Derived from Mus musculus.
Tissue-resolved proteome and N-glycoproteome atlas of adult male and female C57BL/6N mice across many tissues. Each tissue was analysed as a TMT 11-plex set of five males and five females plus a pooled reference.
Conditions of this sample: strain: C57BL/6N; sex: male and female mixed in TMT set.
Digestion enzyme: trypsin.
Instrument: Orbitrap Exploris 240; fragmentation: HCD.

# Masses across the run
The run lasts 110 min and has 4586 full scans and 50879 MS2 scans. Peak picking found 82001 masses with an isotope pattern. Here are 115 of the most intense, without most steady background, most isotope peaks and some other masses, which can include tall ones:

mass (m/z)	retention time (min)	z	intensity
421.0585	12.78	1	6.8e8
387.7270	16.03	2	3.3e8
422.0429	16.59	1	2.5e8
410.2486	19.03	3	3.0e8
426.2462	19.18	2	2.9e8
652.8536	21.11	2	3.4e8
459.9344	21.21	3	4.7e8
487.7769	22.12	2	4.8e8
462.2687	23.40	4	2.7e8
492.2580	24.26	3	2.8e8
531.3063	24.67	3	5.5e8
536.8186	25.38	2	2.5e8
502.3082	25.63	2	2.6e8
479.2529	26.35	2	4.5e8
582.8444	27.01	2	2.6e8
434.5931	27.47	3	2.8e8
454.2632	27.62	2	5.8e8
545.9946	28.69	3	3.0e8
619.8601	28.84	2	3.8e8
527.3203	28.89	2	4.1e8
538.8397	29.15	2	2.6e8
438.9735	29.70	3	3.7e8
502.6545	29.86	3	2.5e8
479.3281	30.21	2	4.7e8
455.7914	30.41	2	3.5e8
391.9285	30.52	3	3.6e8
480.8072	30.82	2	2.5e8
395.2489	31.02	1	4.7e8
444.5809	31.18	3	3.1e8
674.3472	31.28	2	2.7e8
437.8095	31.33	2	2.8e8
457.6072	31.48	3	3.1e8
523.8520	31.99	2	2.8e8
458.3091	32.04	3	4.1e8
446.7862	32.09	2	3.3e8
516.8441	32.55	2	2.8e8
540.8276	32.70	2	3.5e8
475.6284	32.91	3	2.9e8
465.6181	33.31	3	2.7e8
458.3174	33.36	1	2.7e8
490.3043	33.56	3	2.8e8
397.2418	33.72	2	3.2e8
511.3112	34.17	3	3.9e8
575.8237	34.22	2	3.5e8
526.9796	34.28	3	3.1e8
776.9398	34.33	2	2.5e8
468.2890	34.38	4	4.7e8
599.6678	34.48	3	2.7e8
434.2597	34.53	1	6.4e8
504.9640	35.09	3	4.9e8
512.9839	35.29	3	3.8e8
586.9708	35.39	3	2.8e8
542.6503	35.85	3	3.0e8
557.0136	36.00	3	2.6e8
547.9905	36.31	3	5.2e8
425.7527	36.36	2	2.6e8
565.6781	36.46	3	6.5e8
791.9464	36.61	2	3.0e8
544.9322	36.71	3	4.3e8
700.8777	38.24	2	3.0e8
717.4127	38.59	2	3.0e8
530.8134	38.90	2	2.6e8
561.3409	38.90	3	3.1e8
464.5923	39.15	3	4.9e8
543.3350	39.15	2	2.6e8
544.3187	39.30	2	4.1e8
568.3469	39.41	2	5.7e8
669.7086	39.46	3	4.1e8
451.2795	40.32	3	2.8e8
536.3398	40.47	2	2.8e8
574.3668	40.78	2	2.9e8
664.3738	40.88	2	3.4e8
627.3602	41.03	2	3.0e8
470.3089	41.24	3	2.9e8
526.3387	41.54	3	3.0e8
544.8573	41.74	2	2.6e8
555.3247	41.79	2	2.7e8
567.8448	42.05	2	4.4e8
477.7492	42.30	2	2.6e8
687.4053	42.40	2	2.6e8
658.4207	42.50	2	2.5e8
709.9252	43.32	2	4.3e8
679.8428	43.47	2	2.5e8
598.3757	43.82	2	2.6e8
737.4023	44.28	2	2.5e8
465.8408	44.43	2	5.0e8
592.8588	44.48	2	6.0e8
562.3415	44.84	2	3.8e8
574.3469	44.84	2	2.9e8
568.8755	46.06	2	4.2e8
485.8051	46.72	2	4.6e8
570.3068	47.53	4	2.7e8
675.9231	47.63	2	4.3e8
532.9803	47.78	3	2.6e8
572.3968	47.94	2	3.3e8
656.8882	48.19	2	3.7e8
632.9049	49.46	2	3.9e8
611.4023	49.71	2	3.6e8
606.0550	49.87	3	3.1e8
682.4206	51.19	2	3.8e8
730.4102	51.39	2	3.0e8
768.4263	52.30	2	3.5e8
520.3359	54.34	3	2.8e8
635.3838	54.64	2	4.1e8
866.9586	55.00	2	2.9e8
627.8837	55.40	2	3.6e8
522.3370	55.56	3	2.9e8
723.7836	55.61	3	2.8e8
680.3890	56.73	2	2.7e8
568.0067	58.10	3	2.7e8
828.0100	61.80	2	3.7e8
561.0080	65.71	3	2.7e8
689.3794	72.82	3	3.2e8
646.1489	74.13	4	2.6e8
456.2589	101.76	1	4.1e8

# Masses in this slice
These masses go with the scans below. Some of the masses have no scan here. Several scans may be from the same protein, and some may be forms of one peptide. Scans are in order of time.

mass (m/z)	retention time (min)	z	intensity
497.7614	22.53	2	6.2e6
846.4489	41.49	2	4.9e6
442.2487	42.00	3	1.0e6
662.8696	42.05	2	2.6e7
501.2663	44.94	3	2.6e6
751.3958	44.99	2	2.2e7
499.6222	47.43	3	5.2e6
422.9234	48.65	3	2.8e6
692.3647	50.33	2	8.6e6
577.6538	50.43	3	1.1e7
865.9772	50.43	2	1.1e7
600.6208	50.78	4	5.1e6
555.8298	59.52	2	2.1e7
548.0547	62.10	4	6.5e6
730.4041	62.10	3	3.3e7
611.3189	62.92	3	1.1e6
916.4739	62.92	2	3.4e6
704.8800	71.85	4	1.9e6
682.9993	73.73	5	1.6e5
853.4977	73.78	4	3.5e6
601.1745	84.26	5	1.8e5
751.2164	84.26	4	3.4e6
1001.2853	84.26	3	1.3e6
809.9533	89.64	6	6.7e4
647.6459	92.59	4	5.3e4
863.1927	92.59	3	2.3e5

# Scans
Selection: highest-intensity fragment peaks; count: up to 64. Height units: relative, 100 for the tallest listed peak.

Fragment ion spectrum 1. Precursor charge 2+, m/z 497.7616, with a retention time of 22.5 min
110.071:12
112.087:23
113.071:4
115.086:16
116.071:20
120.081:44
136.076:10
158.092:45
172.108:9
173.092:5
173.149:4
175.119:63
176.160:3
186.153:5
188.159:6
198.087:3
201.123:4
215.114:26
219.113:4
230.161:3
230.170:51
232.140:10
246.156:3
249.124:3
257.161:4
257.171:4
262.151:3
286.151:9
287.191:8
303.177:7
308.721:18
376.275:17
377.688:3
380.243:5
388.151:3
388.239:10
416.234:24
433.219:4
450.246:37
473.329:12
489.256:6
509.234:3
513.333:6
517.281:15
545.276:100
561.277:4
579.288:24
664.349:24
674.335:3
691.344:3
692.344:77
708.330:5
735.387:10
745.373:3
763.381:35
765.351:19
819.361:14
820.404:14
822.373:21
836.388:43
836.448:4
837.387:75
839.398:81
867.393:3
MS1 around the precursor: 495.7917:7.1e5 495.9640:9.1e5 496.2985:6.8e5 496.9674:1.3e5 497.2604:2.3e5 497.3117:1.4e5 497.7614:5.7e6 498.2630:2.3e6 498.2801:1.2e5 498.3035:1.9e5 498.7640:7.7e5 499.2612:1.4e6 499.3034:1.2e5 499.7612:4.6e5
Match: (+229.16)-GEEFAGR (almost certain)
Fragment annotation: imm R-NH3 at 112.09; imm F at 120.08; y1-NH3 at 158.09; y1 at 175.12; y2-NH3 at 215.11; internal FA at 219.11; whole tag at 230.17; y2 at 232.14; y3-NH3 at 286.15; b1 at 287.19; y3 at 303.18; a2 at 388.24; b2 at 416.23; y4-NH3 at 433.22; y4 at 450.25; a3 at 517.28; b3 at 545.28; y5-H2O at 561.28; y5 at 579.29; a4 at 664.35; b4-H2O at 674.34; b4 at 692.34; y6 at 708.33; a5 at 735.39; b5-H2O at 745.37; b5 at 763.38; b6 at 820.40

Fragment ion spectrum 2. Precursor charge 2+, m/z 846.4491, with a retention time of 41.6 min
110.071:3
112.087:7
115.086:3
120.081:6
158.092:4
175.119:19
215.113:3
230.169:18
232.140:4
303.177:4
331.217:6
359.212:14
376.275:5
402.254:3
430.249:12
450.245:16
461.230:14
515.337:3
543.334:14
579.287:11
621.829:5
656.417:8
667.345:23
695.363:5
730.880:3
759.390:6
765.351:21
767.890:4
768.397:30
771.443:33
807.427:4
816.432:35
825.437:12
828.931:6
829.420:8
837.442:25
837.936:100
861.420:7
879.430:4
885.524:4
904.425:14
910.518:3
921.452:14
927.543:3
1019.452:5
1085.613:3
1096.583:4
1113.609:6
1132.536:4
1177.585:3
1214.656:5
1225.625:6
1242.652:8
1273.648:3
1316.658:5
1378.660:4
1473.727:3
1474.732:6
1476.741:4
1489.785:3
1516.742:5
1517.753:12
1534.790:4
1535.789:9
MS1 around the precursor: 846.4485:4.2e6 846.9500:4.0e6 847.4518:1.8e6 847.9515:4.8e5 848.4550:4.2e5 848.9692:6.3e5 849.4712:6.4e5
Against scan 1, this peptide measures about 697.38 Da heavier. Shared peaks include scan 1's y1, y2, y3, y4 and y5. Moved by the same mass: scan 1's b2 to 1113.61 (b8 here), b3 to 1242.65 (b9 here).
Match: (+229.16)-EALIDRGEEFAGR (almost certain)
Fragment annotation: imm R-NH3 at 112.09; imm F at 120.08; y1-NH3 at 158.09; y1 at 175.12; y2-NH3 at 215.11; whole tag at 230.17; y2 at 232.14; y3 at 303.18; a1 at 331.22; b1 at 359.21; a2 at 402.25; b2 at 430.25; y4 at 450.25; y8^2 at 461.23; a3 at 515.34; b3 at 543.33; y5 at 579.29; b9^2 at 621.83; b4 at 656.42; y12^2 at 667.35; b10^2 at 695.36; b11^2 at 730.88; b12^2 at 759.39; y7 at 765.35; b5 at 771.44; precursor-H2O^2 at 837.44; precursor-NH3^2 at 837.94; y8-NH3 at 904.43; b6-NH3 at 910.52; y8 at 921.45; b6 at 927.54; y9-NH3 at 1019.45; a8 at 1085.61; b8-NH3 at 1096.58; b8 at 1113.61; y10-NH3 at 1132.54; a9 at 1214.66; b9-NH3 at 1225.63; b9 at 1242.65; y12-NH3 at 1316.66

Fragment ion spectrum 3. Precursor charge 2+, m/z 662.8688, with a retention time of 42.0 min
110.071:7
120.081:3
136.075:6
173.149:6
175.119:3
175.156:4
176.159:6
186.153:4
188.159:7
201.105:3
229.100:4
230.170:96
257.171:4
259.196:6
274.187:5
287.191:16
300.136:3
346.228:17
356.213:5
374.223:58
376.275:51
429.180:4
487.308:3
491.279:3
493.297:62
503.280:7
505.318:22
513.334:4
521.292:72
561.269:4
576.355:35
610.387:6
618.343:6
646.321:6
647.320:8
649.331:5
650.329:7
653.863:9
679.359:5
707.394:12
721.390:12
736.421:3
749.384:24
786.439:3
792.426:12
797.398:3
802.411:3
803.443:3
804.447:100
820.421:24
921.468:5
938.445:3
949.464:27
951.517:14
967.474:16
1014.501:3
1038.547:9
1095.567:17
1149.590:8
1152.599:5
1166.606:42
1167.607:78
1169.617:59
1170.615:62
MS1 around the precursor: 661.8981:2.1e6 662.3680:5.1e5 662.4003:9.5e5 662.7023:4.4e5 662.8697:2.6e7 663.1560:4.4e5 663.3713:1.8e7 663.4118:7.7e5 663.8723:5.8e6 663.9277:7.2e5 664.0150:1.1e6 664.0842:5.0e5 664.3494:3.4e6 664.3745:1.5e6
Match: (+229.16)-GSFPMAEK(+229.16) (almost certain)
Fragment annotation: imm F at 120.08; internal PM-CO at 201.11; internal PM at 229.10; whole tag at 230.17; a1 at 259.20; b1 at 287.19; internal PMA at 300.14; a2 at 346.23; b2-H2O at 356.21; b2 at 374.22; y1 at 376.28; internal PMAE at 429.18; y2-H2O at 487.31; a3 at 493.30; b3-H2O at 503.28; y2 at 505.32; b3 at 521.29; y3 at 576.36; b4 at 618.34; precursor-H2O^2 at 653.86; y4 at 707.39; a5 at 721.39; b5 at 749.38; y5-H2O at 786.44; a6 at 792.43; b6-H2O at 802.41; y5 at 804.45; b6 at 820.42; a7 at 921.47; b7 at 949.46; y6 at 951.52; y7 at 1038.55

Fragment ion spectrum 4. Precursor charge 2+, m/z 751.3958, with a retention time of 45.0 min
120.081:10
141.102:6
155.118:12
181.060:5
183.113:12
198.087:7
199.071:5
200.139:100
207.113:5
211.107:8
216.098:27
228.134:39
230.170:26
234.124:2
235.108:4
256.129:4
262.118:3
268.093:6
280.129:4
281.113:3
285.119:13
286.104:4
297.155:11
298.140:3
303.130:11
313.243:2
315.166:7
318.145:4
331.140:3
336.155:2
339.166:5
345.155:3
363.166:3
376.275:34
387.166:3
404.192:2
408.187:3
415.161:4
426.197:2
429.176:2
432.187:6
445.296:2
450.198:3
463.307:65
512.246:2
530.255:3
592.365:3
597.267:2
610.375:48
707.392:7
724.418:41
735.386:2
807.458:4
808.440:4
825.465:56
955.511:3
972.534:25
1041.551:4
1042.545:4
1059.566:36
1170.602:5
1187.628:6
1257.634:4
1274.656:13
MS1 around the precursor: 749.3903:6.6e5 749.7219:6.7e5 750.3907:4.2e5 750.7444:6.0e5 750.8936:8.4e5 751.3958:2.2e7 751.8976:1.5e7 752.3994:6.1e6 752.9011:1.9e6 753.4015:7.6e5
Match: NISQSFTNFSK(+229.16) (almost certain)
Fragment annotation: imm F at 120.08; internal SQ-H2O at 198.09; a2 at 200.14; internal SF-CO at 207.11; b2-NH3 at 211.11; internal SQ at 216.10; b2 at 228.13; whole tag at 230.17; internal NF-CO at 234.12; internal SF at 235.11; internal NF at 262.12; internal SQS-H2O at 285.12; b3-H2O at 297.16; b3-NH3 at 298.14; internal SQS at 303.13; b3 at 315.17; internal SFT-H2O at 318.15; internal SFT at 336.16; internal QSF-H2O at 345.16; internal QSF at 363.17; y1 at 376.28; b4-NH3 at 426.20; y2-H2O at 445.30; internal SQSF at 450.20; y2 at 463.31; b5-H2O at 512.25; b5 at 530.26; y3-H2O at 592.37; y3 at 610.38; y4-NH3 at 707.39; y4 at 724.42; y5-H2O at 807.46; y5-NH3 at 808.44; y5 at 825.47; y6-NH3 at 955.51; y6 at 972.53; y7-H2O at 1041.55; y7-NH3 at 1042.55; y7 at 1059.57; y8-NH3 at 1170.60; y8 at 1187.63; y9-NH3 at 1257.63; y9 at 1274.66

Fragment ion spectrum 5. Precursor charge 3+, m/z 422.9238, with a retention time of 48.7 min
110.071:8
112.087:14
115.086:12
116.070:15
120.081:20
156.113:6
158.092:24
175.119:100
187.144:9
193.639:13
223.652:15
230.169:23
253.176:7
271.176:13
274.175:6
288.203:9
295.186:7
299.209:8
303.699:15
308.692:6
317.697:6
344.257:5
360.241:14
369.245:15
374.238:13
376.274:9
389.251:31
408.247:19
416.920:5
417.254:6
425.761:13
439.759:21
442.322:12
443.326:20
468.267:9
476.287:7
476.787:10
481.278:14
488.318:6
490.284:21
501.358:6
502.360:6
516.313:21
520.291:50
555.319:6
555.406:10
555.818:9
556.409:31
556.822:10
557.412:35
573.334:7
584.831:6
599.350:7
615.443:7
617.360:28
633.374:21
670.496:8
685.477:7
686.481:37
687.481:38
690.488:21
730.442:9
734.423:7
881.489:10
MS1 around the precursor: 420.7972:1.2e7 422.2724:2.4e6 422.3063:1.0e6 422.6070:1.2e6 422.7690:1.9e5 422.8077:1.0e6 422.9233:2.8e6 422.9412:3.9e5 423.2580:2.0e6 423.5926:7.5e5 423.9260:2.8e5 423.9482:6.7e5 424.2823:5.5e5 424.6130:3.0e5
Match: (+229.16)-RFTLMTLR (almost certain)
Fragment annotation: imm R-NH3 at 112.09; imm F at 120.08; y1-NH3 at 158.09; y1 at 175.12; b1^2 at 193.64; whole tag at 230.17; y2-NH3 at 271.18; y2 at 288.20; b3-H2O^2 at 308.69; b3^2 at 317.70; b4^2 at 374.24; y3 at 389.25; precursor-H2O^3 at 416.92; precursor-H2O^3 13C at 417.25; b5^2 at 439.76; b6-H2O^2 at 481.28; b6^2 at 490.28; b2-NH3 at 516.31; y4 at 520.29; b3-NH3 at 617.36; y5 at 633.37; b4-NH3 at 730.44; y6 at 734.42; y7 at 881.49

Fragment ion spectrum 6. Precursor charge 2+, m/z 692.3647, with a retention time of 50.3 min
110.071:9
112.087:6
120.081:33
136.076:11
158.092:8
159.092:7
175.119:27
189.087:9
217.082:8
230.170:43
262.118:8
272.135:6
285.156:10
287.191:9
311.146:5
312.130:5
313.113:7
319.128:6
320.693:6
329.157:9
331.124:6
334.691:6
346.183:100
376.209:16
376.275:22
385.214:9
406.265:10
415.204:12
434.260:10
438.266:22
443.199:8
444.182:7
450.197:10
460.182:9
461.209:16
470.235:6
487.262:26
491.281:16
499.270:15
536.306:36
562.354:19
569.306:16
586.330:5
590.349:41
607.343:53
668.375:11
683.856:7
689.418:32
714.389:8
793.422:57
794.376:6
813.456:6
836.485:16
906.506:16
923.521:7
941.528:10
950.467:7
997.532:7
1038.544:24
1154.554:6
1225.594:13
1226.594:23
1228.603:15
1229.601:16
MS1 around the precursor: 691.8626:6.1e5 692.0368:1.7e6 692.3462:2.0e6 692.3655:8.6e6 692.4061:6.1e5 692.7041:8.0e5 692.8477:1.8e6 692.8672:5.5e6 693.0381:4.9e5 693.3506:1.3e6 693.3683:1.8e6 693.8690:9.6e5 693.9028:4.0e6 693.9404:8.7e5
Match: (+229.16)-GFGVVFSN(+0.98)GNR (almost certain)
Fragment annotation: imm R-NH3 at 112.09; imm F at 120.08; y1-NH3 at 158.09; y1 at 175.12; whole tag at 230.17; y2-NH3 at 272.14; b1 at 287.19; y3-NH3 at 329.16; y3 at 346.18; a2 at 406.27; b2 at 434.26; y4-H2O at 443.20; y4-NH3 at 444.18; y4 at 461.21; b3 at 491.28; a4 at 562.35; b4 at 590.35; precursor-NH3^2 at 683.86; b5 at 689.42; y7 at 794.38; b6 at 836.49; b7 at 923.52; y9 at 950.47; b8 at 1038.54

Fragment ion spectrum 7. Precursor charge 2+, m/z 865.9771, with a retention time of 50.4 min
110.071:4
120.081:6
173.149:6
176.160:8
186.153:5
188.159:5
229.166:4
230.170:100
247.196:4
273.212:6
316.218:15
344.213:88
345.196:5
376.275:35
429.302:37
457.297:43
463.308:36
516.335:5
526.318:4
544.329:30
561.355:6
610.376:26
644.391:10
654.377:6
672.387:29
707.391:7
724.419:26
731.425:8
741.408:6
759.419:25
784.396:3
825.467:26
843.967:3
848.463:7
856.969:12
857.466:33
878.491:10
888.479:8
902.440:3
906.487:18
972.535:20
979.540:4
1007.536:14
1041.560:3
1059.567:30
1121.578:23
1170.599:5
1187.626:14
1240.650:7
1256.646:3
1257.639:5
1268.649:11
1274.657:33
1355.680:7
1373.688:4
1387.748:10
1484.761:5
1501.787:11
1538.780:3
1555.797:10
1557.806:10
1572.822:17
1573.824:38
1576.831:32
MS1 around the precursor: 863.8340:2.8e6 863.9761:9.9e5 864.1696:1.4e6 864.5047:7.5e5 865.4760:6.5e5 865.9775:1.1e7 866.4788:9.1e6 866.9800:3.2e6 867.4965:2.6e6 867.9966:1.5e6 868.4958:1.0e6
Relative to scan 4, the neutral mass is about 229.16 Da heavier. The peaks in common include that scan's y2, y3, y4, y5, y6, y7, y8 and y9. Moved by the same mass: that scan's b2 to 457.30, b3 to 544.33, b5 to 759.42.
Match: (+229.16)-NISQSFTNFSK(+229.16) (almost certain)
Fragment annotation: imm F at 120.08; whole tag at 230.17; a1 at 316.22; b1 at 344.21; y1 at 376.28; a2 at 429.30; b2 at 457.30; y2 at 463.31; a3 at 516.34; b3-H2O at 526.32; b3 at 544.33; y3 at 610.38; a4 at 644.39; b4-H2O at 654.38; b4 at 672.39; y4-NH3 at 707.39; y4 at 724.42; a5 at 731.43; b5-H2O at 741.41; b5 at 759.42; y5 at 825.47; precursor-H2O^2 at 856.97; precursor-NH3^2 at 857.47; a6 at 878.49; b6-H2O at 888.48; b6 at 906.49; y6 at 972.54; a7 at 979.54; b7 at 1007.54; y7-H2O at 1041.56; y7 at 1059.57; b8 at 1121.58; y8-NH3 at 1170.60; y8 at 1187.63; a9 at 1240.65; y9-H2O at 1256.65; y9-NH3 at 1257.64; b9 at 1268.65; y9 at 1274.66; b10 at 1355.68; y10 at 1387.75

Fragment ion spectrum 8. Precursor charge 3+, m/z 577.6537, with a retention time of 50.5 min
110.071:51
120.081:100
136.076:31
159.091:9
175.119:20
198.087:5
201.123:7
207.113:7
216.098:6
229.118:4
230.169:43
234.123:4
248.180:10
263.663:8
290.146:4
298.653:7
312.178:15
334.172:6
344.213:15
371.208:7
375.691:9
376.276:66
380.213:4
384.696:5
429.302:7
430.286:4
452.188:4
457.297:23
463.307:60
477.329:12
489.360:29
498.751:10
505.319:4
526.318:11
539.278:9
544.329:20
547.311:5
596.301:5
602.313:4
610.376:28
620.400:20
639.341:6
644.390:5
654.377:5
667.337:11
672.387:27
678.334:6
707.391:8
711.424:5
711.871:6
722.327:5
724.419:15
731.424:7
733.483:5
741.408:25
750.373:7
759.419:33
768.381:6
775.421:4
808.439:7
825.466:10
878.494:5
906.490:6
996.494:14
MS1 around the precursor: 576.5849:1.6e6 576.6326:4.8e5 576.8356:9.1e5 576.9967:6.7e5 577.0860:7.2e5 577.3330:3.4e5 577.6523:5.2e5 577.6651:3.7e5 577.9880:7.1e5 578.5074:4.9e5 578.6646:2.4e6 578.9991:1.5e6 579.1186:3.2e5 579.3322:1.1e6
Same neutral mass as scan 7, in a different charge state and at about the same time. Recurring here: that scan's b4, b5, b6, y1, y2, y3, y4 and y5.
Match: (+229.16)-NISQSFTNFSK(+229.16) (almost certain)
Fragment annotation: imm F at 120.08; internal SQ-H2O at 198.09; internal IS at 201.12; internal SQ at 216.10; whole tag at 230.17; b1 at 344.21; y1 at 376.28; a2 at 429.30; b2 at 457.30; y2 at 463.31; b3-H2O at 526.32; b3 at 544.33; y3 at 610.38; a4 at 644.39; b4-H2O at 654.38; b4 at 672.39; y4-NH3 at 707.39; y4 at 724.42; a5 at 731.42; b5-H2O at 741.41; b5 at 759.42; y5-NH3 at 808.44; y5 at 825.47; a6 at 878.49; b6 at 906.49

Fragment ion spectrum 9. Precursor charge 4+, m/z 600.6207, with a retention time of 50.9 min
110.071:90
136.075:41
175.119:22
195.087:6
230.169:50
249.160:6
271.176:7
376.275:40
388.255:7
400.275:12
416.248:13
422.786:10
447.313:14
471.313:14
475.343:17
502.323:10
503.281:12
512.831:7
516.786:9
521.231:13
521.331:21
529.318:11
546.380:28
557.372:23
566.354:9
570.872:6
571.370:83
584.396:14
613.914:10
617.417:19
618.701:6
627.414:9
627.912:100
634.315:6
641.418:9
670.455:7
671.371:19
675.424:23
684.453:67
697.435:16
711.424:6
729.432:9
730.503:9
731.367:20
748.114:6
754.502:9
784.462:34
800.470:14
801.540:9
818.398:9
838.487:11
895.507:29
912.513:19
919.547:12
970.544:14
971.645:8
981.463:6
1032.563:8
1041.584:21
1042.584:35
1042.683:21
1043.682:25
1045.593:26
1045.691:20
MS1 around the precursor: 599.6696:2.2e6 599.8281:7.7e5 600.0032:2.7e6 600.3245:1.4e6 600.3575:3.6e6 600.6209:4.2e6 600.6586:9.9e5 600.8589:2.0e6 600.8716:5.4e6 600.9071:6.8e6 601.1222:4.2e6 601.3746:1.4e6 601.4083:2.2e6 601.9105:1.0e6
Match: (+229.16)-LGSK(+229.16)PTVILHGYEAVK(+229.16) (almost certain)
Fragment annotation: imm H at 110.07; imm Y at 136.08; internal HG at 195.09; whole tag at 230.17; y1 at 376.28; b2 at 400.28; b4^2 at 422.79; b5^2 at 471.31; y2 at 475.34; b10^3 at 502.32; b6-H2O^2 at 512.83; y7^2 at 516.79; b11^3 at 521.33; y3 at 546.38; b7^2 at 571.37; b13^3 at 618.70; b8^2 at 627.91; y4 at 675.42; b9^2 at 684.45; y5 at 838.49; y6 at 895.51; y7 at 1032.56

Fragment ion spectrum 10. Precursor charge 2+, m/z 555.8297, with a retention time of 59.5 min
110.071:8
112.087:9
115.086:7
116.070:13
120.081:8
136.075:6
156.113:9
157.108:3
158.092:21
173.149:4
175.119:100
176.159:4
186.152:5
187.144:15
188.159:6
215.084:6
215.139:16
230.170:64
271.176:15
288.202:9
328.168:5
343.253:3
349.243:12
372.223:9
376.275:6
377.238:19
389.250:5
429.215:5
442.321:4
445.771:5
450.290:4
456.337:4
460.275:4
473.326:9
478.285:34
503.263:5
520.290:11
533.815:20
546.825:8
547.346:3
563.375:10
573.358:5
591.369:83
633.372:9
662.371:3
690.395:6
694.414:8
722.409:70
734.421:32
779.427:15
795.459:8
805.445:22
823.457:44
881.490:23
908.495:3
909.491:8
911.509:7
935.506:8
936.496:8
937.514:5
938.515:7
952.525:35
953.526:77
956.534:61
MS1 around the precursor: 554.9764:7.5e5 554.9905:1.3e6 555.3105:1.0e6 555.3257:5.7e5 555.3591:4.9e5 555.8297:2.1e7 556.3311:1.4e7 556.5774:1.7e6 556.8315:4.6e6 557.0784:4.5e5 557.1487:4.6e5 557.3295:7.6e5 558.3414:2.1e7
Compared with scan 5, the neutral mass is about 156.10 Da lighter. The peaks in common include that scan's y1, y2, y3, y4, y5 and y6.
Match: (+229.16)-FTLMTLR (almost certain)
Fragment annotation: imm R-NH3 at 112.09; imm F at 120.08; y1-H2O at 157.11; y1-NH3 at 158.09; y1 at 175.12; internal TL-CO at 187.14; internal TL at 215.14; whole tag at 230.17; y2-NH3 at 271.18; y2 at 288.20; a1 at 349.24; y3-NH3 at 372.22; b1 at 377.24; y3 at 389.25; a2 at 450.29; b2-H2O at 460.28; b2 at 478.29; y4-NH3 at 503.26; y4 at 520.29; precursor-H2O^2 at 546.83; a3 at 563.38; b3-H2O at 573.36; b3 at 591.37; y5 at 633.37; a4 at 694.41; b4 at 722.41; y6 at 734.42; a5 at 795.46; b5-H2O at 805.45; b5 at 823.46

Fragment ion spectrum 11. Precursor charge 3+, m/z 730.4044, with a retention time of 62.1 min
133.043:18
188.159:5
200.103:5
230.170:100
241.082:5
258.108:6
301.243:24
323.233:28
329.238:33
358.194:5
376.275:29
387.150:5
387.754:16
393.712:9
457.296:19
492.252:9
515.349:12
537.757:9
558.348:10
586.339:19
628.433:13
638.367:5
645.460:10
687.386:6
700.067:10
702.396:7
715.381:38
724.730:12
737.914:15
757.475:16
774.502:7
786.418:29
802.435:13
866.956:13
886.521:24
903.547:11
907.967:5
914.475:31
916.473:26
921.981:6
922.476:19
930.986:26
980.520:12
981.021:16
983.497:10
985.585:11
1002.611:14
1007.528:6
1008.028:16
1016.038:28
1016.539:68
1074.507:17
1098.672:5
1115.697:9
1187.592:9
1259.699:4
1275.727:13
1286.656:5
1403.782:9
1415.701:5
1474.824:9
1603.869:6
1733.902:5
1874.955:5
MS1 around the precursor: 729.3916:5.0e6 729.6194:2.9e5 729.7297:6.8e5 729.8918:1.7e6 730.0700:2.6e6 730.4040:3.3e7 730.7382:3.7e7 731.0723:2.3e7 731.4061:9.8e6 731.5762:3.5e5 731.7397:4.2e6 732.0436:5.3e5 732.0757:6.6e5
Match: (+229.16)-VQEEAQC(+57.02)LVEELRK(+229.16) (almost certain)
Fragment annotation: imm C(cam) at 133.04; internal AQ at 200.10; whole tag at 230.17; internal QE at 258.11; a1 at 301.24; y3^2 at 323.23; b1 at 329.24; y1 at 376.28; internal QEE at 387.15; y4^2 at 387.75; b2 at 457.30; y2-NH3 at 515.35; y7^2 at 558.35; b3 at 586.34; y3-NH3 at 628.43; y8^2 at 638.37; y3 at 645.46; a4 at 687.39; y9^2 at 702.40; b4 at 715.38; precursor-NH3^3 at 724.73; y10^2 at 737.91; y4-NH3 at 757.48; y4 at 774.50; b5 at 786.42; y11^2 at 802.44; y12^2 at 866.96; y5-NH3 at 886.52; y5 at 903.55; b6 at 914.48; y13-H2O^2 at 921.98; y13-NH3^2 at 922.48; y13^2 at 930.99; y6-NH3 at 985.59; y6 at 1002.61; b7 at 1074.51; y7-NH3 at 1098.67; y7 at 1115.70; b8 at 1187.59; y8 at 1275.73; b9 at 1286.66; y9 at 1403.78; b10 at 1415.70; y10 at 1474.82; y11 at 1603.87

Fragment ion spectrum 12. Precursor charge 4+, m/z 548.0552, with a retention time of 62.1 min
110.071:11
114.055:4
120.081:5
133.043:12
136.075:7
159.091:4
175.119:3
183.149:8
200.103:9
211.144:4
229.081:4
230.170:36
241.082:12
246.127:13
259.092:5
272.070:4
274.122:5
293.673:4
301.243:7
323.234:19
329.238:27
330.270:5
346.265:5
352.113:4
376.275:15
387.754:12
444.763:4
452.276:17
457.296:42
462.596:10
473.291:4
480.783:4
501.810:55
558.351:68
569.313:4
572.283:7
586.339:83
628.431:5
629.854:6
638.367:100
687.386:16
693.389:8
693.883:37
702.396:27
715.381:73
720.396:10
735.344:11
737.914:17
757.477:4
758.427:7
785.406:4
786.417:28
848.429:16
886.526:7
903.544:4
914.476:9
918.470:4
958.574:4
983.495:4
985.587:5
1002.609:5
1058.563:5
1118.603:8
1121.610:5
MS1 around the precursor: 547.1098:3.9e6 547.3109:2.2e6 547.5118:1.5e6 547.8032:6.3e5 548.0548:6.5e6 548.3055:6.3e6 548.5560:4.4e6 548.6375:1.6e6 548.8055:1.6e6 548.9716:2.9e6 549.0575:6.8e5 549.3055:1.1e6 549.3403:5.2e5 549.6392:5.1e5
The same neutral mass as scan 11, at another charge and at about the same time. Shared peaks include that scan's y3^2, y4^2, y5, y6, y7^2, y8^2, y9^2 and y10^2.
Match: (+229.16)-VQEEAQC(+57.02)LVEELRK(+229.16) (almost certain)
Fragment annotation: imm C(cam) at 133.04; internal AQ at 200.10; whole tag at 230.17; internal EE-H2O at 241.08; internal C(+57.02)L-CO at 246.13; internal EE at 259.09; internal C(+57.02)L at 274.12; a1 at 301.24; y3^2 at 323.23; b1 at 329.24; y1 at 376.28; y4^2 at 387.75; y5^2 at 452.28; b2 at 457.30; y6^2 at 501.81; y7^2 at 558.35; b3-NH3 at 569.31; b3 at 586.34; y3-NH3 at 628.43; y8-NH3^2 at 629.85; y8^2 at 638.37; a4 at 687.39; y9-H2O^2 at 693.39; y9-NH3^2 at 693.88; y9^2 at 702.40; b4 at 715.38; y10^2 at 737.91; y4-NH3 at 757.48; a5 at 758.43; b5 at 786.42; y5-NH3 at 886.53; y5 at 903.54; b6 at 914.48; y6-NH3 at 985.59; y6 at 1002.61

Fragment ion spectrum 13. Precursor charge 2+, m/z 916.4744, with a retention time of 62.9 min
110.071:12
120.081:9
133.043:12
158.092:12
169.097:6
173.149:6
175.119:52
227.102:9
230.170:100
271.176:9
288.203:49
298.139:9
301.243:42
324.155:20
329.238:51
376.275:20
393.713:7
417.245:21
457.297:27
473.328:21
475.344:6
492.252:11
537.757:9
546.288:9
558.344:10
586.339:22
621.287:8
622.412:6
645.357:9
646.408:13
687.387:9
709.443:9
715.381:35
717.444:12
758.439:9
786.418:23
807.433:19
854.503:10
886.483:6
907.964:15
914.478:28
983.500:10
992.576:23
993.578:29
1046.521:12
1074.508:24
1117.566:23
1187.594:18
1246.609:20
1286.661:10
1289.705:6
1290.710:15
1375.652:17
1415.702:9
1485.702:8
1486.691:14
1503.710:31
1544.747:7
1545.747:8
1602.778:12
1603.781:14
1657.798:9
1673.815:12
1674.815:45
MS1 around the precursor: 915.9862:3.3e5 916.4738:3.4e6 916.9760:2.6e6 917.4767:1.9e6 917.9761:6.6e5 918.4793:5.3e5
Relative to scan 11, this peptide measures about 357.26 Da lighter. The peaks in common include that scan's b3, b4, b5, b6, b7, b8, b9 and b10. Shifted by that mass: that scan's y3 to 288.20 (y2 here), y4 to 417.25 (y3 here), y5 to 546.29 (y4 here), y6 to 645.36 (y5 here), y7 to 758.44 (y6 here).
Match: (+229.16)-VQEEAQC(+57.02)LVEELR (almost certain)
Fragment annotation: imm C(cam) at 133.04; y1-NH3 at 158.09; y1 at 175.12; whole tag at 230.17; y2-NH3 at 271.18; y2 at 288.20; a1 at 301.24; b1 at 329.24; y3 at 417.25; b2 at 457.30; y4 at 546.29; a3 at 558.34; b3 at 586.34; y5 at 645.36; a4 at 687.39; b4 at 715.38; y6 at 758.44; b5 at 786.42; a6 at 886.48; precursor-NH3^2 at 907.96; b6 at 914.48; y8 at 1046.52; b7 at 1074.51; y9 at 1117.57; b8 at 1187.59; y10 at 1246.61; b9 at 1286.66; y11 at 1375.65; b10 at 1415.70; y12-H2O at 1485.70; y12-NH3 at 1486.69; y12 at 1503.71; b11 at 1544.75; b11 13C at 1545.75

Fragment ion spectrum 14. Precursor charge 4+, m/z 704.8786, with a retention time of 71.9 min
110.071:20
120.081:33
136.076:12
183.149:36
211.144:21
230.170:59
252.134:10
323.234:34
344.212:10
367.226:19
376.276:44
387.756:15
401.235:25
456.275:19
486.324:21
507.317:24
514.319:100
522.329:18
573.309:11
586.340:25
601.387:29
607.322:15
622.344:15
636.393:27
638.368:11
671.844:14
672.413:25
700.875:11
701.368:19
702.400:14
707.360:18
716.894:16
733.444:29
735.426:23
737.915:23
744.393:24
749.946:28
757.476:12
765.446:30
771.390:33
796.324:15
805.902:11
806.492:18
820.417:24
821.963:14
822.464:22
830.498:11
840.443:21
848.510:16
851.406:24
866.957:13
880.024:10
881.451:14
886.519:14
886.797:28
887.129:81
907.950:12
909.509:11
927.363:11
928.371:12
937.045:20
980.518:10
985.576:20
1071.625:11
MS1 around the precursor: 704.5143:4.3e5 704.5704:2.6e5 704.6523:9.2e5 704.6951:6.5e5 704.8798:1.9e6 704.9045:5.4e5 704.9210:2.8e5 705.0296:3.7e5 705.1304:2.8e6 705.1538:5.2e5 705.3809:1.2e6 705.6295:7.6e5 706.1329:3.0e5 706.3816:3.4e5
Against scan 12, this peptide measures about 627.29 Da heavier. Shared peaks include scan 12's y1, y3^2, y4^2, y8^2, y9^2 and y10^2.
Match: (+229.16)-NIEDRVQEEAQC(+57.02)LVEELRK(+229.16) (almost certain)
Fragment annotation: whole tag at 230.17; y3^2 at 323.23; b1 at 344.21; y1 at 376.28; y4^2 at 387.76; b3 at 586.34; b8^2 at 607.32; y8^2 at 638.37; b9^2 at 671.84; b4 at 701.37; y9^2 at 702.40; b10^2 at 707.36; y10^2 at 737.92; y16^3 at 744.39; y4-NH3 at 757.48; b11^2 at 771.39; b5-NH3 at 840.44; b12^2 at 851.41; y12^2 at 866.96; y5-NH3 at 886.52; b13^2 at 907.95; y14^2 at 980.52
Likely co-fragmented peptide: (+229.16)-GNLPPGPTPLPIIGNYHLIDMK(+229.16), charge 4, m/z 704.65; its peaks: b2 at 401.24; y2 at 507.32; b3 at 514.32; y3 at 622.34; y4 at 735.43; b6 at 765.45; y5 at 848.51; y6 at 985.58

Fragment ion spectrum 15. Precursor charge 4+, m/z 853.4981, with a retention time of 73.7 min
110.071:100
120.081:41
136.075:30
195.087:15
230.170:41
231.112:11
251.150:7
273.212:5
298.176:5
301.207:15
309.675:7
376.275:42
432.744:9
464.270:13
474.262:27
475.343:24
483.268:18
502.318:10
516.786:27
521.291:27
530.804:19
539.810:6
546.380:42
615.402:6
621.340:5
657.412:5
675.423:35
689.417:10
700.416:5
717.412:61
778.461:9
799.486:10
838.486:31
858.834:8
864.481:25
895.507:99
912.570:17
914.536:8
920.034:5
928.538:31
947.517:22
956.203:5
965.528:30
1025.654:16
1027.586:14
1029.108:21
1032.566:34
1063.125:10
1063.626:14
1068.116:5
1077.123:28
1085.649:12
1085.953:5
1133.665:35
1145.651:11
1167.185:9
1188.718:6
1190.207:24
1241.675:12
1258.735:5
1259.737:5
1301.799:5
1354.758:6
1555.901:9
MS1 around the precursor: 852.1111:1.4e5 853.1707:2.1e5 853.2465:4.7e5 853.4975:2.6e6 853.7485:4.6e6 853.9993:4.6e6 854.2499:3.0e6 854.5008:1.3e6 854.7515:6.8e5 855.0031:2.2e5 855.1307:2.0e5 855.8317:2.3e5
Against scan 9, this peptide measures about 1011.51 Da heavier. Shared peaks include scan 9's y1, y2, y3, y4, y5, y6, y7 and y7^2. Shifted by that mass, divided by the ion's charge: scan 9's b4^2 to 928.54 (b13^2 here), b7^2 to 1077.12 (b16^2 here), b8^2 to 1133.67 (b17^2 here), b9^2 to 1190.21 (b18^2 here).
Match: (+229.16)-AYGPVFTLYLGSK(+229.16)PTVILHGYEAVK(+229.16) (almost certain)
Fragment annotation: imm H at 110.07; imm F at 120.08; imm Y at 136.08; internal HG at 195.09; whole tag at 230.17; internal LH at 251.15; a1 at 273.21; internal PTV at 298.18; b1 at 301.21; y1 at 376.28; b2 at 464.27; y2 at 475.34; internal GSK(+229.16) at 502.32; y7^2 at 516.79; b3 at 521.29; y3 at 546.38; internal LGSK(+229.16) at 615.40; y4-H2O at 657.41; y4 at 675.42; a5 at 689.42; b5 at 717.41; y12^2 at 778.46; y5 at 838.49; b6 at 864.48; y6 at 895.51; b13-NH3^2 at 920.03; b13^2 at 928.54; b7-H2O at 947.52; b7 at 965.53; b15^2 at 1027.59; y15^2 at 1029.11; y7 at 1032.57; b16-H2O^2 at 1068.12; b16^2 at 1077.12; y16^2 at 1085.65; b17^2 at 1133.67; y8 at 1145.65; y17^2 at 1167.19; b18^2 at 1190.21; b9 at 1241.68; y9 at 1258.74; y9 13C at 1259.74; b10 at 1354.76; y12 at 1555.90

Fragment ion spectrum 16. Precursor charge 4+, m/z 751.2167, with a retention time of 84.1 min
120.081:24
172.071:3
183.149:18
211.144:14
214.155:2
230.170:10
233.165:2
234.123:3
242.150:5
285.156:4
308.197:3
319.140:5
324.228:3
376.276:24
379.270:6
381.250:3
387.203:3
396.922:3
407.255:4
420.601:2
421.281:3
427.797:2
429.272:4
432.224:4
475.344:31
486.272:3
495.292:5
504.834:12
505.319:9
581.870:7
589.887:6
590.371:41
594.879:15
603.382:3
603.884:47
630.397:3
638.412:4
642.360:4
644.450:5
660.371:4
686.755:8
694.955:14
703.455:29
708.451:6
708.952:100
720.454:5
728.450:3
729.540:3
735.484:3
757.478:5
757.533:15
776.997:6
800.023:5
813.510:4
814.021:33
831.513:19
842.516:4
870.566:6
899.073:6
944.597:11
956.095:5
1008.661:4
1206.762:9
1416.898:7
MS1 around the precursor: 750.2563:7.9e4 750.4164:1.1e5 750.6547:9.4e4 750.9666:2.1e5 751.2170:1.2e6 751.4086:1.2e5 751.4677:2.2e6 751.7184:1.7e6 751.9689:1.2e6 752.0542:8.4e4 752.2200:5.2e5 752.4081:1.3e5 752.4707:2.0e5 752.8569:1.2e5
Match: (+229.16)-GK(+229.16)LPPGPTPLPIIGNFLQIDVK(+229.16) (almost certain)
Fragment annotation: imm F at 120.08; internal GN at 172.07; internal LP-CO at 183.15; internal LP at 211.14; internal LQ-CO at 214.16; whole tag at 230.17; internal LQ at 242.15; internal IGN at 285.16; internal LPP at 308.20; internal GNF at 319.14; internal LPI at 324.23; y1 at 376.28; b3^2 at 379.27; internal PIIG at 381.25; y5-H2O^2 at 407.26; internal PLPI at 421.28; b4^2 at 427.80; internal IGNF at 432.22; y2 at 475.34; internal PIIGN at 495.29; b6^2 at 504.83; y3 at 590.37; b8-H2O^2 at 594.88; b8^2 at 603.88; internal PIIGNF at 642.36; b2 at 644.45; y4 at 703.46; b10^2 at 708.95; a3 at 729.54; b11^2 at 757.48; b3 at 757.53; y5-H2O at 813.51; b12^2 at 814.02; y5 at 831.51; b13^2 at 870.57; b14^2 at 899.07; y6 at 944.60; b15^2 at 956.10; b6 at 1008.66; b8 at 1206.76; b10 at 1416.90

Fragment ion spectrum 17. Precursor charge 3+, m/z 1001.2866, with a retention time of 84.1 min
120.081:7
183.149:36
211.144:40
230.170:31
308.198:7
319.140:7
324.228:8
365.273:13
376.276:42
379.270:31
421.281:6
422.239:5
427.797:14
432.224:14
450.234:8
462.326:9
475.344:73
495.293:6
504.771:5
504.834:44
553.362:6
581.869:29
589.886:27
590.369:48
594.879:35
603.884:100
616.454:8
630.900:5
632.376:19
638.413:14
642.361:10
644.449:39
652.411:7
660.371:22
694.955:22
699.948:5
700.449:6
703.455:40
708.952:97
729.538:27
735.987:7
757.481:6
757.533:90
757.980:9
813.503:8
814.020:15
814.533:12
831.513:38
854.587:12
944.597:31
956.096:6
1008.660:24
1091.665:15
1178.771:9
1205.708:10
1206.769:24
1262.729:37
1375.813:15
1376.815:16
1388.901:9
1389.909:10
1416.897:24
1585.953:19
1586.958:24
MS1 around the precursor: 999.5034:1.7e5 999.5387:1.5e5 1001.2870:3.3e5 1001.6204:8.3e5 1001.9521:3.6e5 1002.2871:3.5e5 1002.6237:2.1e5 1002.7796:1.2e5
The same neutral mass as scan 16, at another charge and at about the same time. Recurring here: that scan's b12^2, b15^2, y1, y2, y3, y4, y5 and y6.
Match: (+229.16)-GK(+229.16)LPPGPTPLPIIGNFLQIDVK(+229.16) (almost certain)
Fragment annotation: imm F at 120.08; internal LP-CO at 183.15; internal LP at 211.14; whole tag at 230.17; internal LPP at 308.20; internal GNF at 319.14; internal LPI at 324.23; y1 at 376.28; b3^2 at 379.27; internal PLPI at 421.28; b4^2 at 427.80; internal IGNF at 432.22; internal PPGPT at 450.23; y2 at 475.34; internal PIIGN at 495.29; b6^2 at 504.83; b7^2 at 553.36; y3 at 590.37; b8-H2O^2 at 594.88; b8^2 at 603.88; a2 at 616.45; internal PIIGNF at 642.36; b2 at 644.45; b9^2 at 652.41; b10-H2O^2 at 699.95; b10-H2O^2 13C at 700.45; y4 at 703.46; b10^2 at 708.95; a3 at 729.54; b11^2 at 757.48; b3 at 757.53; b11^2 13C at 757.98; y5-H2O at 813.50; b12^2 at 814.02; y5 at 831.51; b4 at 854.59; y6 at 944.60; b15^2 at 956.10; b6 at 1008.66; y7 at 1091.67; a8 at 1178.77; y8 at 1205.71; b8 at 1206.77; y9 at 1262.73; y10 at 1375.81; y10 13C at 1376.82; a10 at 1388.90; a10 13C at 1389.91; b10 at 1416.90; y12 at 1585.95; y12 13C at 1586.96

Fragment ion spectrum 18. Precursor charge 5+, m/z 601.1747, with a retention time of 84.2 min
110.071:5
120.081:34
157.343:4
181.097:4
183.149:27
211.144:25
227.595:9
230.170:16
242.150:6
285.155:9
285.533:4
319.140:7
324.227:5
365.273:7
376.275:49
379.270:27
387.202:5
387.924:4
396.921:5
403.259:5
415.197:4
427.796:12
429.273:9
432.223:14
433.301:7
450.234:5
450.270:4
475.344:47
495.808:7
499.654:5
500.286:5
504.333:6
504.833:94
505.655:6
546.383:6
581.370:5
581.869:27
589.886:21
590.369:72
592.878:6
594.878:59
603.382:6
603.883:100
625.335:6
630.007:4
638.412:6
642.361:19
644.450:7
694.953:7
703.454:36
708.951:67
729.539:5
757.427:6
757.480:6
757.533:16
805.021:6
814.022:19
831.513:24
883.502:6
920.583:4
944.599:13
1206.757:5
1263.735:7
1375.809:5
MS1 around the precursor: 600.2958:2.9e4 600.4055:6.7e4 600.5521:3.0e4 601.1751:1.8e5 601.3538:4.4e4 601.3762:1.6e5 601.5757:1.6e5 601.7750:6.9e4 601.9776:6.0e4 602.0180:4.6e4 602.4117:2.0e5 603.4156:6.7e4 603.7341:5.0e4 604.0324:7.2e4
The same neutral mass as scan 16, in a different charge state and at about the same time. The peaks in common include scan 16's b11^2, b12^2, y1, y2, y3, y4, y5 and y6.
Match: (+229.16)-GK(+229.16)LPPGPTPLPIIGNFLQIDVK(+229.16) (almost certain)
Fragment annotation: imm F at 120.08; internal LP-CO at 183.15; internal LP at 211.14; whole tag at 230.17; internal LQ at 242.15; internal IGN at 285.16; internal GNF at 319.14; internal LPI at 324.23; y1 at 376.28; b3^2 at 379.27; b4^2 at 427.80; internal IGNF at 432.22; internal PPGPT at 450.23; y2 at 475.34; b6^2 at 504.83; y3 at 590.37; b8-H2O^2 at 594.88; b8^2 at 603.88; internal PIIGNF at 642.36; b2 at 644.45; y4 at 703.45; b10^2 at 708.95; a3 at 729.54; b11^2 at 757.48; b3 at 757.53; b12-H2O^2 at 805.02; b12^2 at 814.02; y5 at 831.51; y6 at 944.60; b8 at 1206.76; y10 at 1375.81

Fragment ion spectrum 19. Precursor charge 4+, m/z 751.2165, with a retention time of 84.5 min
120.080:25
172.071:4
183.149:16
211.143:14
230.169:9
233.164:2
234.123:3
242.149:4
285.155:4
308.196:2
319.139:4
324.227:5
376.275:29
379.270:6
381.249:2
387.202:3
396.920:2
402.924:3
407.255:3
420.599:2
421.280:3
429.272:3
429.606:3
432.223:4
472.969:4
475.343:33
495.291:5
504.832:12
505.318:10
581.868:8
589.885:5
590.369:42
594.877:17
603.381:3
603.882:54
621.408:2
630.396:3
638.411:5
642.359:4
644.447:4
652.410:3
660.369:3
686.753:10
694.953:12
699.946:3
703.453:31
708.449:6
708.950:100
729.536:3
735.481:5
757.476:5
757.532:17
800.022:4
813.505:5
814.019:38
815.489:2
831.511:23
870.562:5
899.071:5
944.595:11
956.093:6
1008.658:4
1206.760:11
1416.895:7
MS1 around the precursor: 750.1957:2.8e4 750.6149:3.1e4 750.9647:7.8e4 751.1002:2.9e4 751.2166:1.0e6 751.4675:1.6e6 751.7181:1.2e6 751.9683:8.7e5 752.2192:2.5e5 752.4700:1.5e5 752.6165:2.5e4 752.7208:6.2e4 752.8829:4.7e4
The same neutral mass as scan 18, in a different charge state and at about the same time. The peaks in common include that scan's b11^2, b12^2, y1, y2, y3, y4, y5 and y6.
Match: (+229.16)-GK(+229.16)LPPGPTPLPIIGNFLQIDVK(+229.16) (almost certain)
Fragment annotation: imm F at 120.08; internal GN at 172.07; internal LP-CO at 183.15; internal LP at 211.14; whole tag at 230.17; internal LQ at 242.15; internal IGN at 285.16; internal LPP at 308.20; internal GNF at 319.14; internal LPI at 324.23; y1 at 376.28; b3^2 at 379.27; internal PIIG at 381.25; y5-H2O^2 at 407.26; internal PLPI at 421.28; internal IGNF at 432.22; y2 at 475.34; internal PIIGN at 495.29; b6^2 at 504.83; y3 at 590.37; b8-H2O^2 at 594.88; b8^2 at 603.88; internal PIIGNF at 642.36; b2 at 644.45; b9^2 at 652.41; b10-H2O^2 at 699.95; y4 at 703.45; b10^2 at 708.95; a3 at 729.54; b11^2 at 757.48; b3 at 757.53; y5-H2O at 813.51; b12^2 at 814.02; y5 at 831.51; b13^2 at 870.56; b14^2 at 899.07; y6 at 944.60; b15^2 at 956.09; b6 at 1008.66; b8 at 1206.76; b10 at 1416.90

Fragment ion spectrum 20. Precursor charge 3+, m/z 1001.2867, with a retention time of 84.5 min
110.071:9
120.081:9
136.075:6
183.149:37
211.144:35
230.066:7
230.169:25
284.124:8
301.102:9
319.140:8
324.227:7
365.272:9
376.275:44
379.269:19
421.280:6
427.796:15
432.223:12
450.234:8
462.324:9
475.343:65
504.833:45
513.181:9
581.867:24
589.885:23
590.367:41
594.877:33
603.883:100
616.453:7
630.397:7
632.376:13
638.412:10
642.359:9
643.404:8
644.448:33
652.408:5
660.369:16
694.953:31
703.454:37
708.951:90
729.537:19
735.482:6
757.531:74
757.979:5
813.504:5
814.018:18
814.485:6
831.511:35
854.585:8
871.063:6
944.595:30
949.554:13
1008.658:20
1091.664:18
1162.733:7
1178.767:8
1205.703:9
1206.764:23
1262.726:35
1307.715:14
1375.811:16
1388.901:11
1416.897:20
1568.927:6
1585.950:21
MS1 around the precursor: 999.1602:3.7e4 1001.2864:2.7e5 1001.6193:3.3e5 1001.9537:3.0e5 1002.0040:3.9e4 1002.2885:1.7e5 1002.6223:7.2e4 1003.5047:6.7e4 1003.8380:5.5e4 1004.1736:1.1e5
The same precursor as scan 17 and at about the same time. Recurring here: scan 17's y4, y5, y6, y7, y8, y9, y10 and y12.
Match: (+229.16)-GK(+229.16)LPPGPTPLPIIGNFLQIDVK(+229.16) (almost certain)
Fragment annotation: imm F at 120.08; internal LP-CO at 183.15; internal LP at 211.14; whole tag at 230.17; internal GNF at 319.14; internal LPI at 324.23; y1 at 376.28; b3^2 at 379.27; internal PLPI at 421.28; b4^2 at 427.80; internal IGNF at 432.22; internal PPGPT at 450.23; y2 at 475.34; b6^2 at 504.83; y3 at 590.37; b8-H2O^2 at 594.88; b8^2 at 603.88; a2 at 616.45; internal PIIGNF at 642.36; b9-H2O^2 at 643.40; b2 at 644.45; b9^2 at 652.41; y4 at 703.45; b10^2 at 708.95; a3 at 729.54; b3 at 757.53; y5-H2O at 813.50; b12^2 at 814.02; y5-NH3 at 814.49; y5 at 831.51; b4 at 854.59; y6 at 944.60; b6 at 1008.66; y7 at 1091.66; a8 at 1178.77; y8 at 1205.70; b8 at 1206.76; y9 at 1262.73; y10 at 1375.81; a10 at 1388.90; b10 at 1416.90; y12-NH3 at 1568.93; y12 at 1585.95

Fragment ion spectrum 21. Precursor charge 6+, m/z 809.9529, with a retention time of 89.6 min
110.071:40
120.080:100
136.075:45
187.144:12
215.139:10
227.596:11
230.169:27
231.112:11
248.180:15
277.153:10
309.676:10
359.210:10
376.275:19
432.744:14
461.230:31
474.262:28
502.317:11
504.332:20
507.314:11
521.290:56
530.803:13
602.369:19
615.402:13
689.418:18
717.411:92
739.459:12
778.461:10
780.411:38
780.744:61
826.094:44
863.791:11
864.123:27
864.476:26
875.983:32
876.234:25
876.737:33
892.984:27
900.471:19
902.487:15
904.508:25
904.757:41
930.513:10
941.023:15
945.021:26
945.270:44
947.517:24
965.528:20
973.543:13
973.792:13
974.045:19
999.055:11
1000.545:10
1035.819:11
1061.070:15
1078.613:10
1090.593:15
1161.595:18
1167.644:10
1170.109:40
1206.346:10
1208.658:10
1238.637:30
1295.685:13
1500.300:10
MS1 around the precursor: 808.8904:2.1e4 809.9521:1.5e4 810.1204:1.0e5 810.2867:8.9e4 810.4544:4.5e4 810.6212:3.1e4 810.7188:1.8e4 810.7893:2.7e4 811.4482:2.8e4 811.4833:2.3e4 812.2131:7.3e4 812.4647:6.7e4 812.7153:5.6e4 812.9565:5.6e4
Against scan 15, the neutral mass is about 1443.71 Da heavier. The peaks in common include that scan's b3, b5, b6 and b7. Moved by the same mass, divided by the ion's charge: that scan's y7^2 to 1238.64 (y20^2 here), y12^2 to 1500.30 (y25^2 here).
Match: (+229.16)-AYGPVFTLYLGSK(+229.16)PTVILHGYEAVK(+229.16)EALIDRGEEFAGR (highly likely)
Fragment annotation: imm H at 110.07; imm F at 120.08; imm Y at 136.08; internal TL-CO at 187.14; internal TL at 215.14; whole tag at 230.17; internal LY at 277.15; y8^2 at 461.23; internal GSK(+229.16) at 502.32; b3 at 521.29; internal LGSK(+229.16) at 615.40; a5 at 689.42; b5 at 717.41; y19^3 at 780.41; y19^3 13C at 780.74; y20^3 at 826.09; y21^3 at 863.79; y21^3 13C at 864.12; b6 at 864.48; b7-H2O at 947.52; b7 at 965.53; y25^3 at 1000.55; b8 at 1078.61; y19-NH3^2 at 1161.60; y28^3 at 1167.64; y19^2 at 1170.11; y20^2 at 1238.64; y25^2 at 1500.30

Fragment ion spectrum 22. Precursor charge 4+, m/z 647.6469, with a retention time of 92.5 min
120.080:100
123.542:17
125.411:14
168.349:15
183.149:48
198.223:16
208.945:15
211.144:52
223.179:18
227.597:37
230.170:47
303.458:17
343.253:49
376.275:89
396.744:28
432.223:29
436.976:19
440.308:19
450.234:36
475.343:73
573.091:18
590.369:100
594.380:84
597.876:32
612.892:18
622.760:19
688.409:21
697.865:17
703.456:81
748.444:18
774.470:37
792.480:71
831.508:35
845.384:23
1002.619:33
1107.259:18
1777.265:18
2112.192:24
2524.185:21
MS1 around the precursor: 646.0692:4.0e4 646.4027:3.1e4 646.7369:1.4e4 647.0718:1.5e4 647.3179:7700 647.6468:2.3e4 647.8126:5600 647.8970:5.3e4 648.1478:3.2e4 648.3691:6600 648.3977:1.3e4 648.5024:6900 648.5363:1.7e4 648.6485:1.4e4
Relative to scan 19, the neutral mass is about 414.28 Da lighter. Recurring here: that scan's y1, y2, y3, y4 and y5. Moved by the same mass: that scan's b3 to 343.25 (b1 here), b6 to 594.38 (b4 here), b8 to 792.48 (b6 here), b10 to 1002.62 (b8 here).
Match: (+229.16)-LPPGPTPLPIIGNFLQIDVK(+229.16) (almost certain)
Fragment annotation: imm F at 120.08; internal PL-CO at 183.15; internal PL at 211.14; whole tag at 230.17; b1 at 343.25; y1 at 376.28; internal IGNF at 432.22; b2 at 440.31; internal PPGPT at 450.23; y2 at 475.34; y3 at 590.37; b4 at 594.38; y10^2 at 688.41; y4 at 703.46; b6-H2O at 774.47; b6 at 792.48; y5 at 831.51; b8 at 1002.62

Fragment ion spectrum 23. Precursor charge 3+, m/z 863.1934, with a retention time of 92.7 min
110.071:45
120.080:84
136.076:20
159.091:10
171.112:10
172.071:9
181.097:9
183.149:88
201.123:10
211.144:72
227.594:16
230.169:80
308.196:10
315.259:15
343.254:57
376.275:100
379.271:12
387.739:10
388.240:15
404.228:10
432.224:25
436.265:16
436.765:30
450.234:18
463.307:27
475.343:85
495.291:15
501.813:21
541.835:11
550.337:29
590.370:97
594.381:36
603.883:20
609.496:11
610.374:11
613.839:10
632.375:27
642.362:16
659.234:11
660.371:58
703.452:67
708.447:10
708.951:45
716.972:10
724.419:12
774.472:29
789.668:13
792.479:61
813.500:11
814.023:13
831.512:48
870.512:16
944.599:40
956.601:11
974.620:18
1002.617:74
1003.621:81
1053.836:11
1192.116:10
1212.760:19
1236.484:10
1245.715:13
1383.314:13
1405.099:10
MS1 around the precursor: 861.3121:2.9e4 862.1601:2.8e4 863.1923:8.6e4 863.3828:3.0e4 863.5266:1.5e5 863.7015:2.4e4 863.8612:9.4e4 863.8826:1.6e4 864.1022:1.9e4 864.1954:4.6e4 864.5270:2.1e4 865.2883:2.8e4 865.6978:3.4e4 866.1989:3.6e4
Same neutral mass as scan 22, in a different charge state and at about the same time. The peaks in common include that scan's b4, b6, b8, y1, y2, y3, y4 and y5.
Match: (+229.16)-LPPGPTPLPIIGNFLQIDVK(+229.16) (almost certain)
Fragment annotation: imm F at 120.08; internal IG at 171.11; internal GN at 172.07; internal PL-CO at 183.15; internal PL at 211.14; whole tag at 230.17; internal PLP at 308.20; a1 at 315.26; b1 at 343.25; y1 at 376.28; internal IGNF at 432.22; internal PPGPT at 450.23; y2 at 475.34; internal PIIGN at 495.29; y3 at 590.37; b4 at 594.38; internal PIIGNF at 642.36; y4 at 703.45; b6-H2O at 774.47; b6 at 792.48; y5-H2O at 813.50; y5 at 831.51; y6 at 944.60; a8 at 974.62; b8 at 1002.62; b8 13C at 1003.62; b10 at 1212.76

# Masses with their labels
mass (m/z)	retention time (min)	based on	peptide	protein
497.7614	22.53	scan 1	(+229.16)-GEEFAGR	Cyp2c29 (or a close relative)
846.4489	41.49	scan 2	(+229.16)-EALIDRGEEFAGR	Cyp2c29
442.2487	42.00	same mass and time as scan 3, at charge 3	(+229.16)-GSFPMAEK(+229.16)	Cyp2c29
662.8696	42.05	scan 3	(+229.16)-GSFPMAEK(+229.16)	Cyp2c29
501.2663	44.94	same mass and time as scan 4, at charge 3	NISQSFTNFSK(+229.16)	Cyp2c29
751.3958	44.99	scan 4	NISQSFTNFSK(+229.16)	Cyp2c29
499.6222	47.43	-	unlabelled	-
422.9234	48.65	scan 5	(+229.16)-RFTLMTLR	Cyp2c29 (or a close relative)
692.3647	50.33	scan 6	(+229.16)-GFGVVFSN(+0.98)GNR	Cyp2c29
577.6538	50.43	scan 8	(+229.16)-NISQSFTNFSK(+229.16)	Cyp2c29
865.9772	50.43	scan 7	(+229.16)-NISQSFTNFSK(+229.16)	Cyp2c29
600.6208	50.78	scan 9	(+229.16)-LGSK(+229.16)PTVILHGYEAVK(+229.16)	Cyp2c29
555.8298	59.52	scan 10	(+229.16)-FTLMTLR	Cyp2c29 (or a close relative)
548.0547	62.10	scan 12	(+229.16)-VQEEAQC(+57.02)LVEELRK(+229.16)	Cyp2c29 (or a close relative)
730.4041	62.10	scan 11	(+229.16)-VQEEAQC(+57.02)LVEELRK(+229.16)	Cyp2c29 (or a close relative)
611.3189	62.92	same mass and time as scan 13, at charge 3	(+229.16)-VQEEAQC(+57.02)LVEELR	Cyp2c29 (or a close relative)
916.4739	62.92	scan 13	(+229.16)-VQEEAQC(+57.02)LVEELR	Cyp2c29 (or a close relative)
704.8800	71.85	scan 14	(+229.16)-NIEDRVQEEAQC(+57.02)LVEELRK(+229.16)	Cyp2c29 (or a close relative)
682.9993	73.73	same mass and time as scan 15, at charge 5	(+229.16)-AYGPVFTLYLGSK(+229.16)PTVILHGYEAVK(+229.16)	Cyp2c29
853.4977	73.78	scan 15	(+229.16)-AYGPVFTLYLGSK(+229.16)PTVILHGYEAVK(+229.16)	Cyp2c29
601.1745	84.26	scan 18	(+229.16)-GK(+229.16)LPPGPTPLPIIGNFLQIDVK(+229.16)	Cyp2c29
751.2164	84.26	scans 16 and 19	(+229.16)-GK(+229.16)LPPGPTPLPIIGNFLQIDVK(+229.16)	Cyp2c29
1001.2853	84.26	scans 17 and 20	(+229.16)-GK(+229.16)LPPGPTPLPIIGNFLQIDVK(+229.16)	Cyp2c29
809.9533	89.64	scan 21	(+229.16)-AYGPVFTLYLGSK(+229.16)PTVILHGYEAVK(+229.16)EALIDRGEEFAGR	Cyp2c29
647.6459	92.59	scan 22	(+229.16)-LPPGPTPLPIIGNFLQIDVK(+229.16)	Cyp2c29
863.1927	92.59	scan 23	(+229.16)-LPPGPTPLPIIGNFLQIDVK(+229.16)	Cyp2c29

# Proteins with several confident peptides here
- Scans 1, 2, 3, 4, 5, 6, 7, 8, 9, 10, 11, 12, 13, 14, 15, 16, 17, 18, 19, 20, 21, 22 and 23: 15 peptides of Cytochrome P450 2C29 (Cyp2c29, Q64458). These scans cover residues 27-105, 109-119, 125-132 and 140-158 of its 490 residues. 6 of the peptides could also come from a close relative.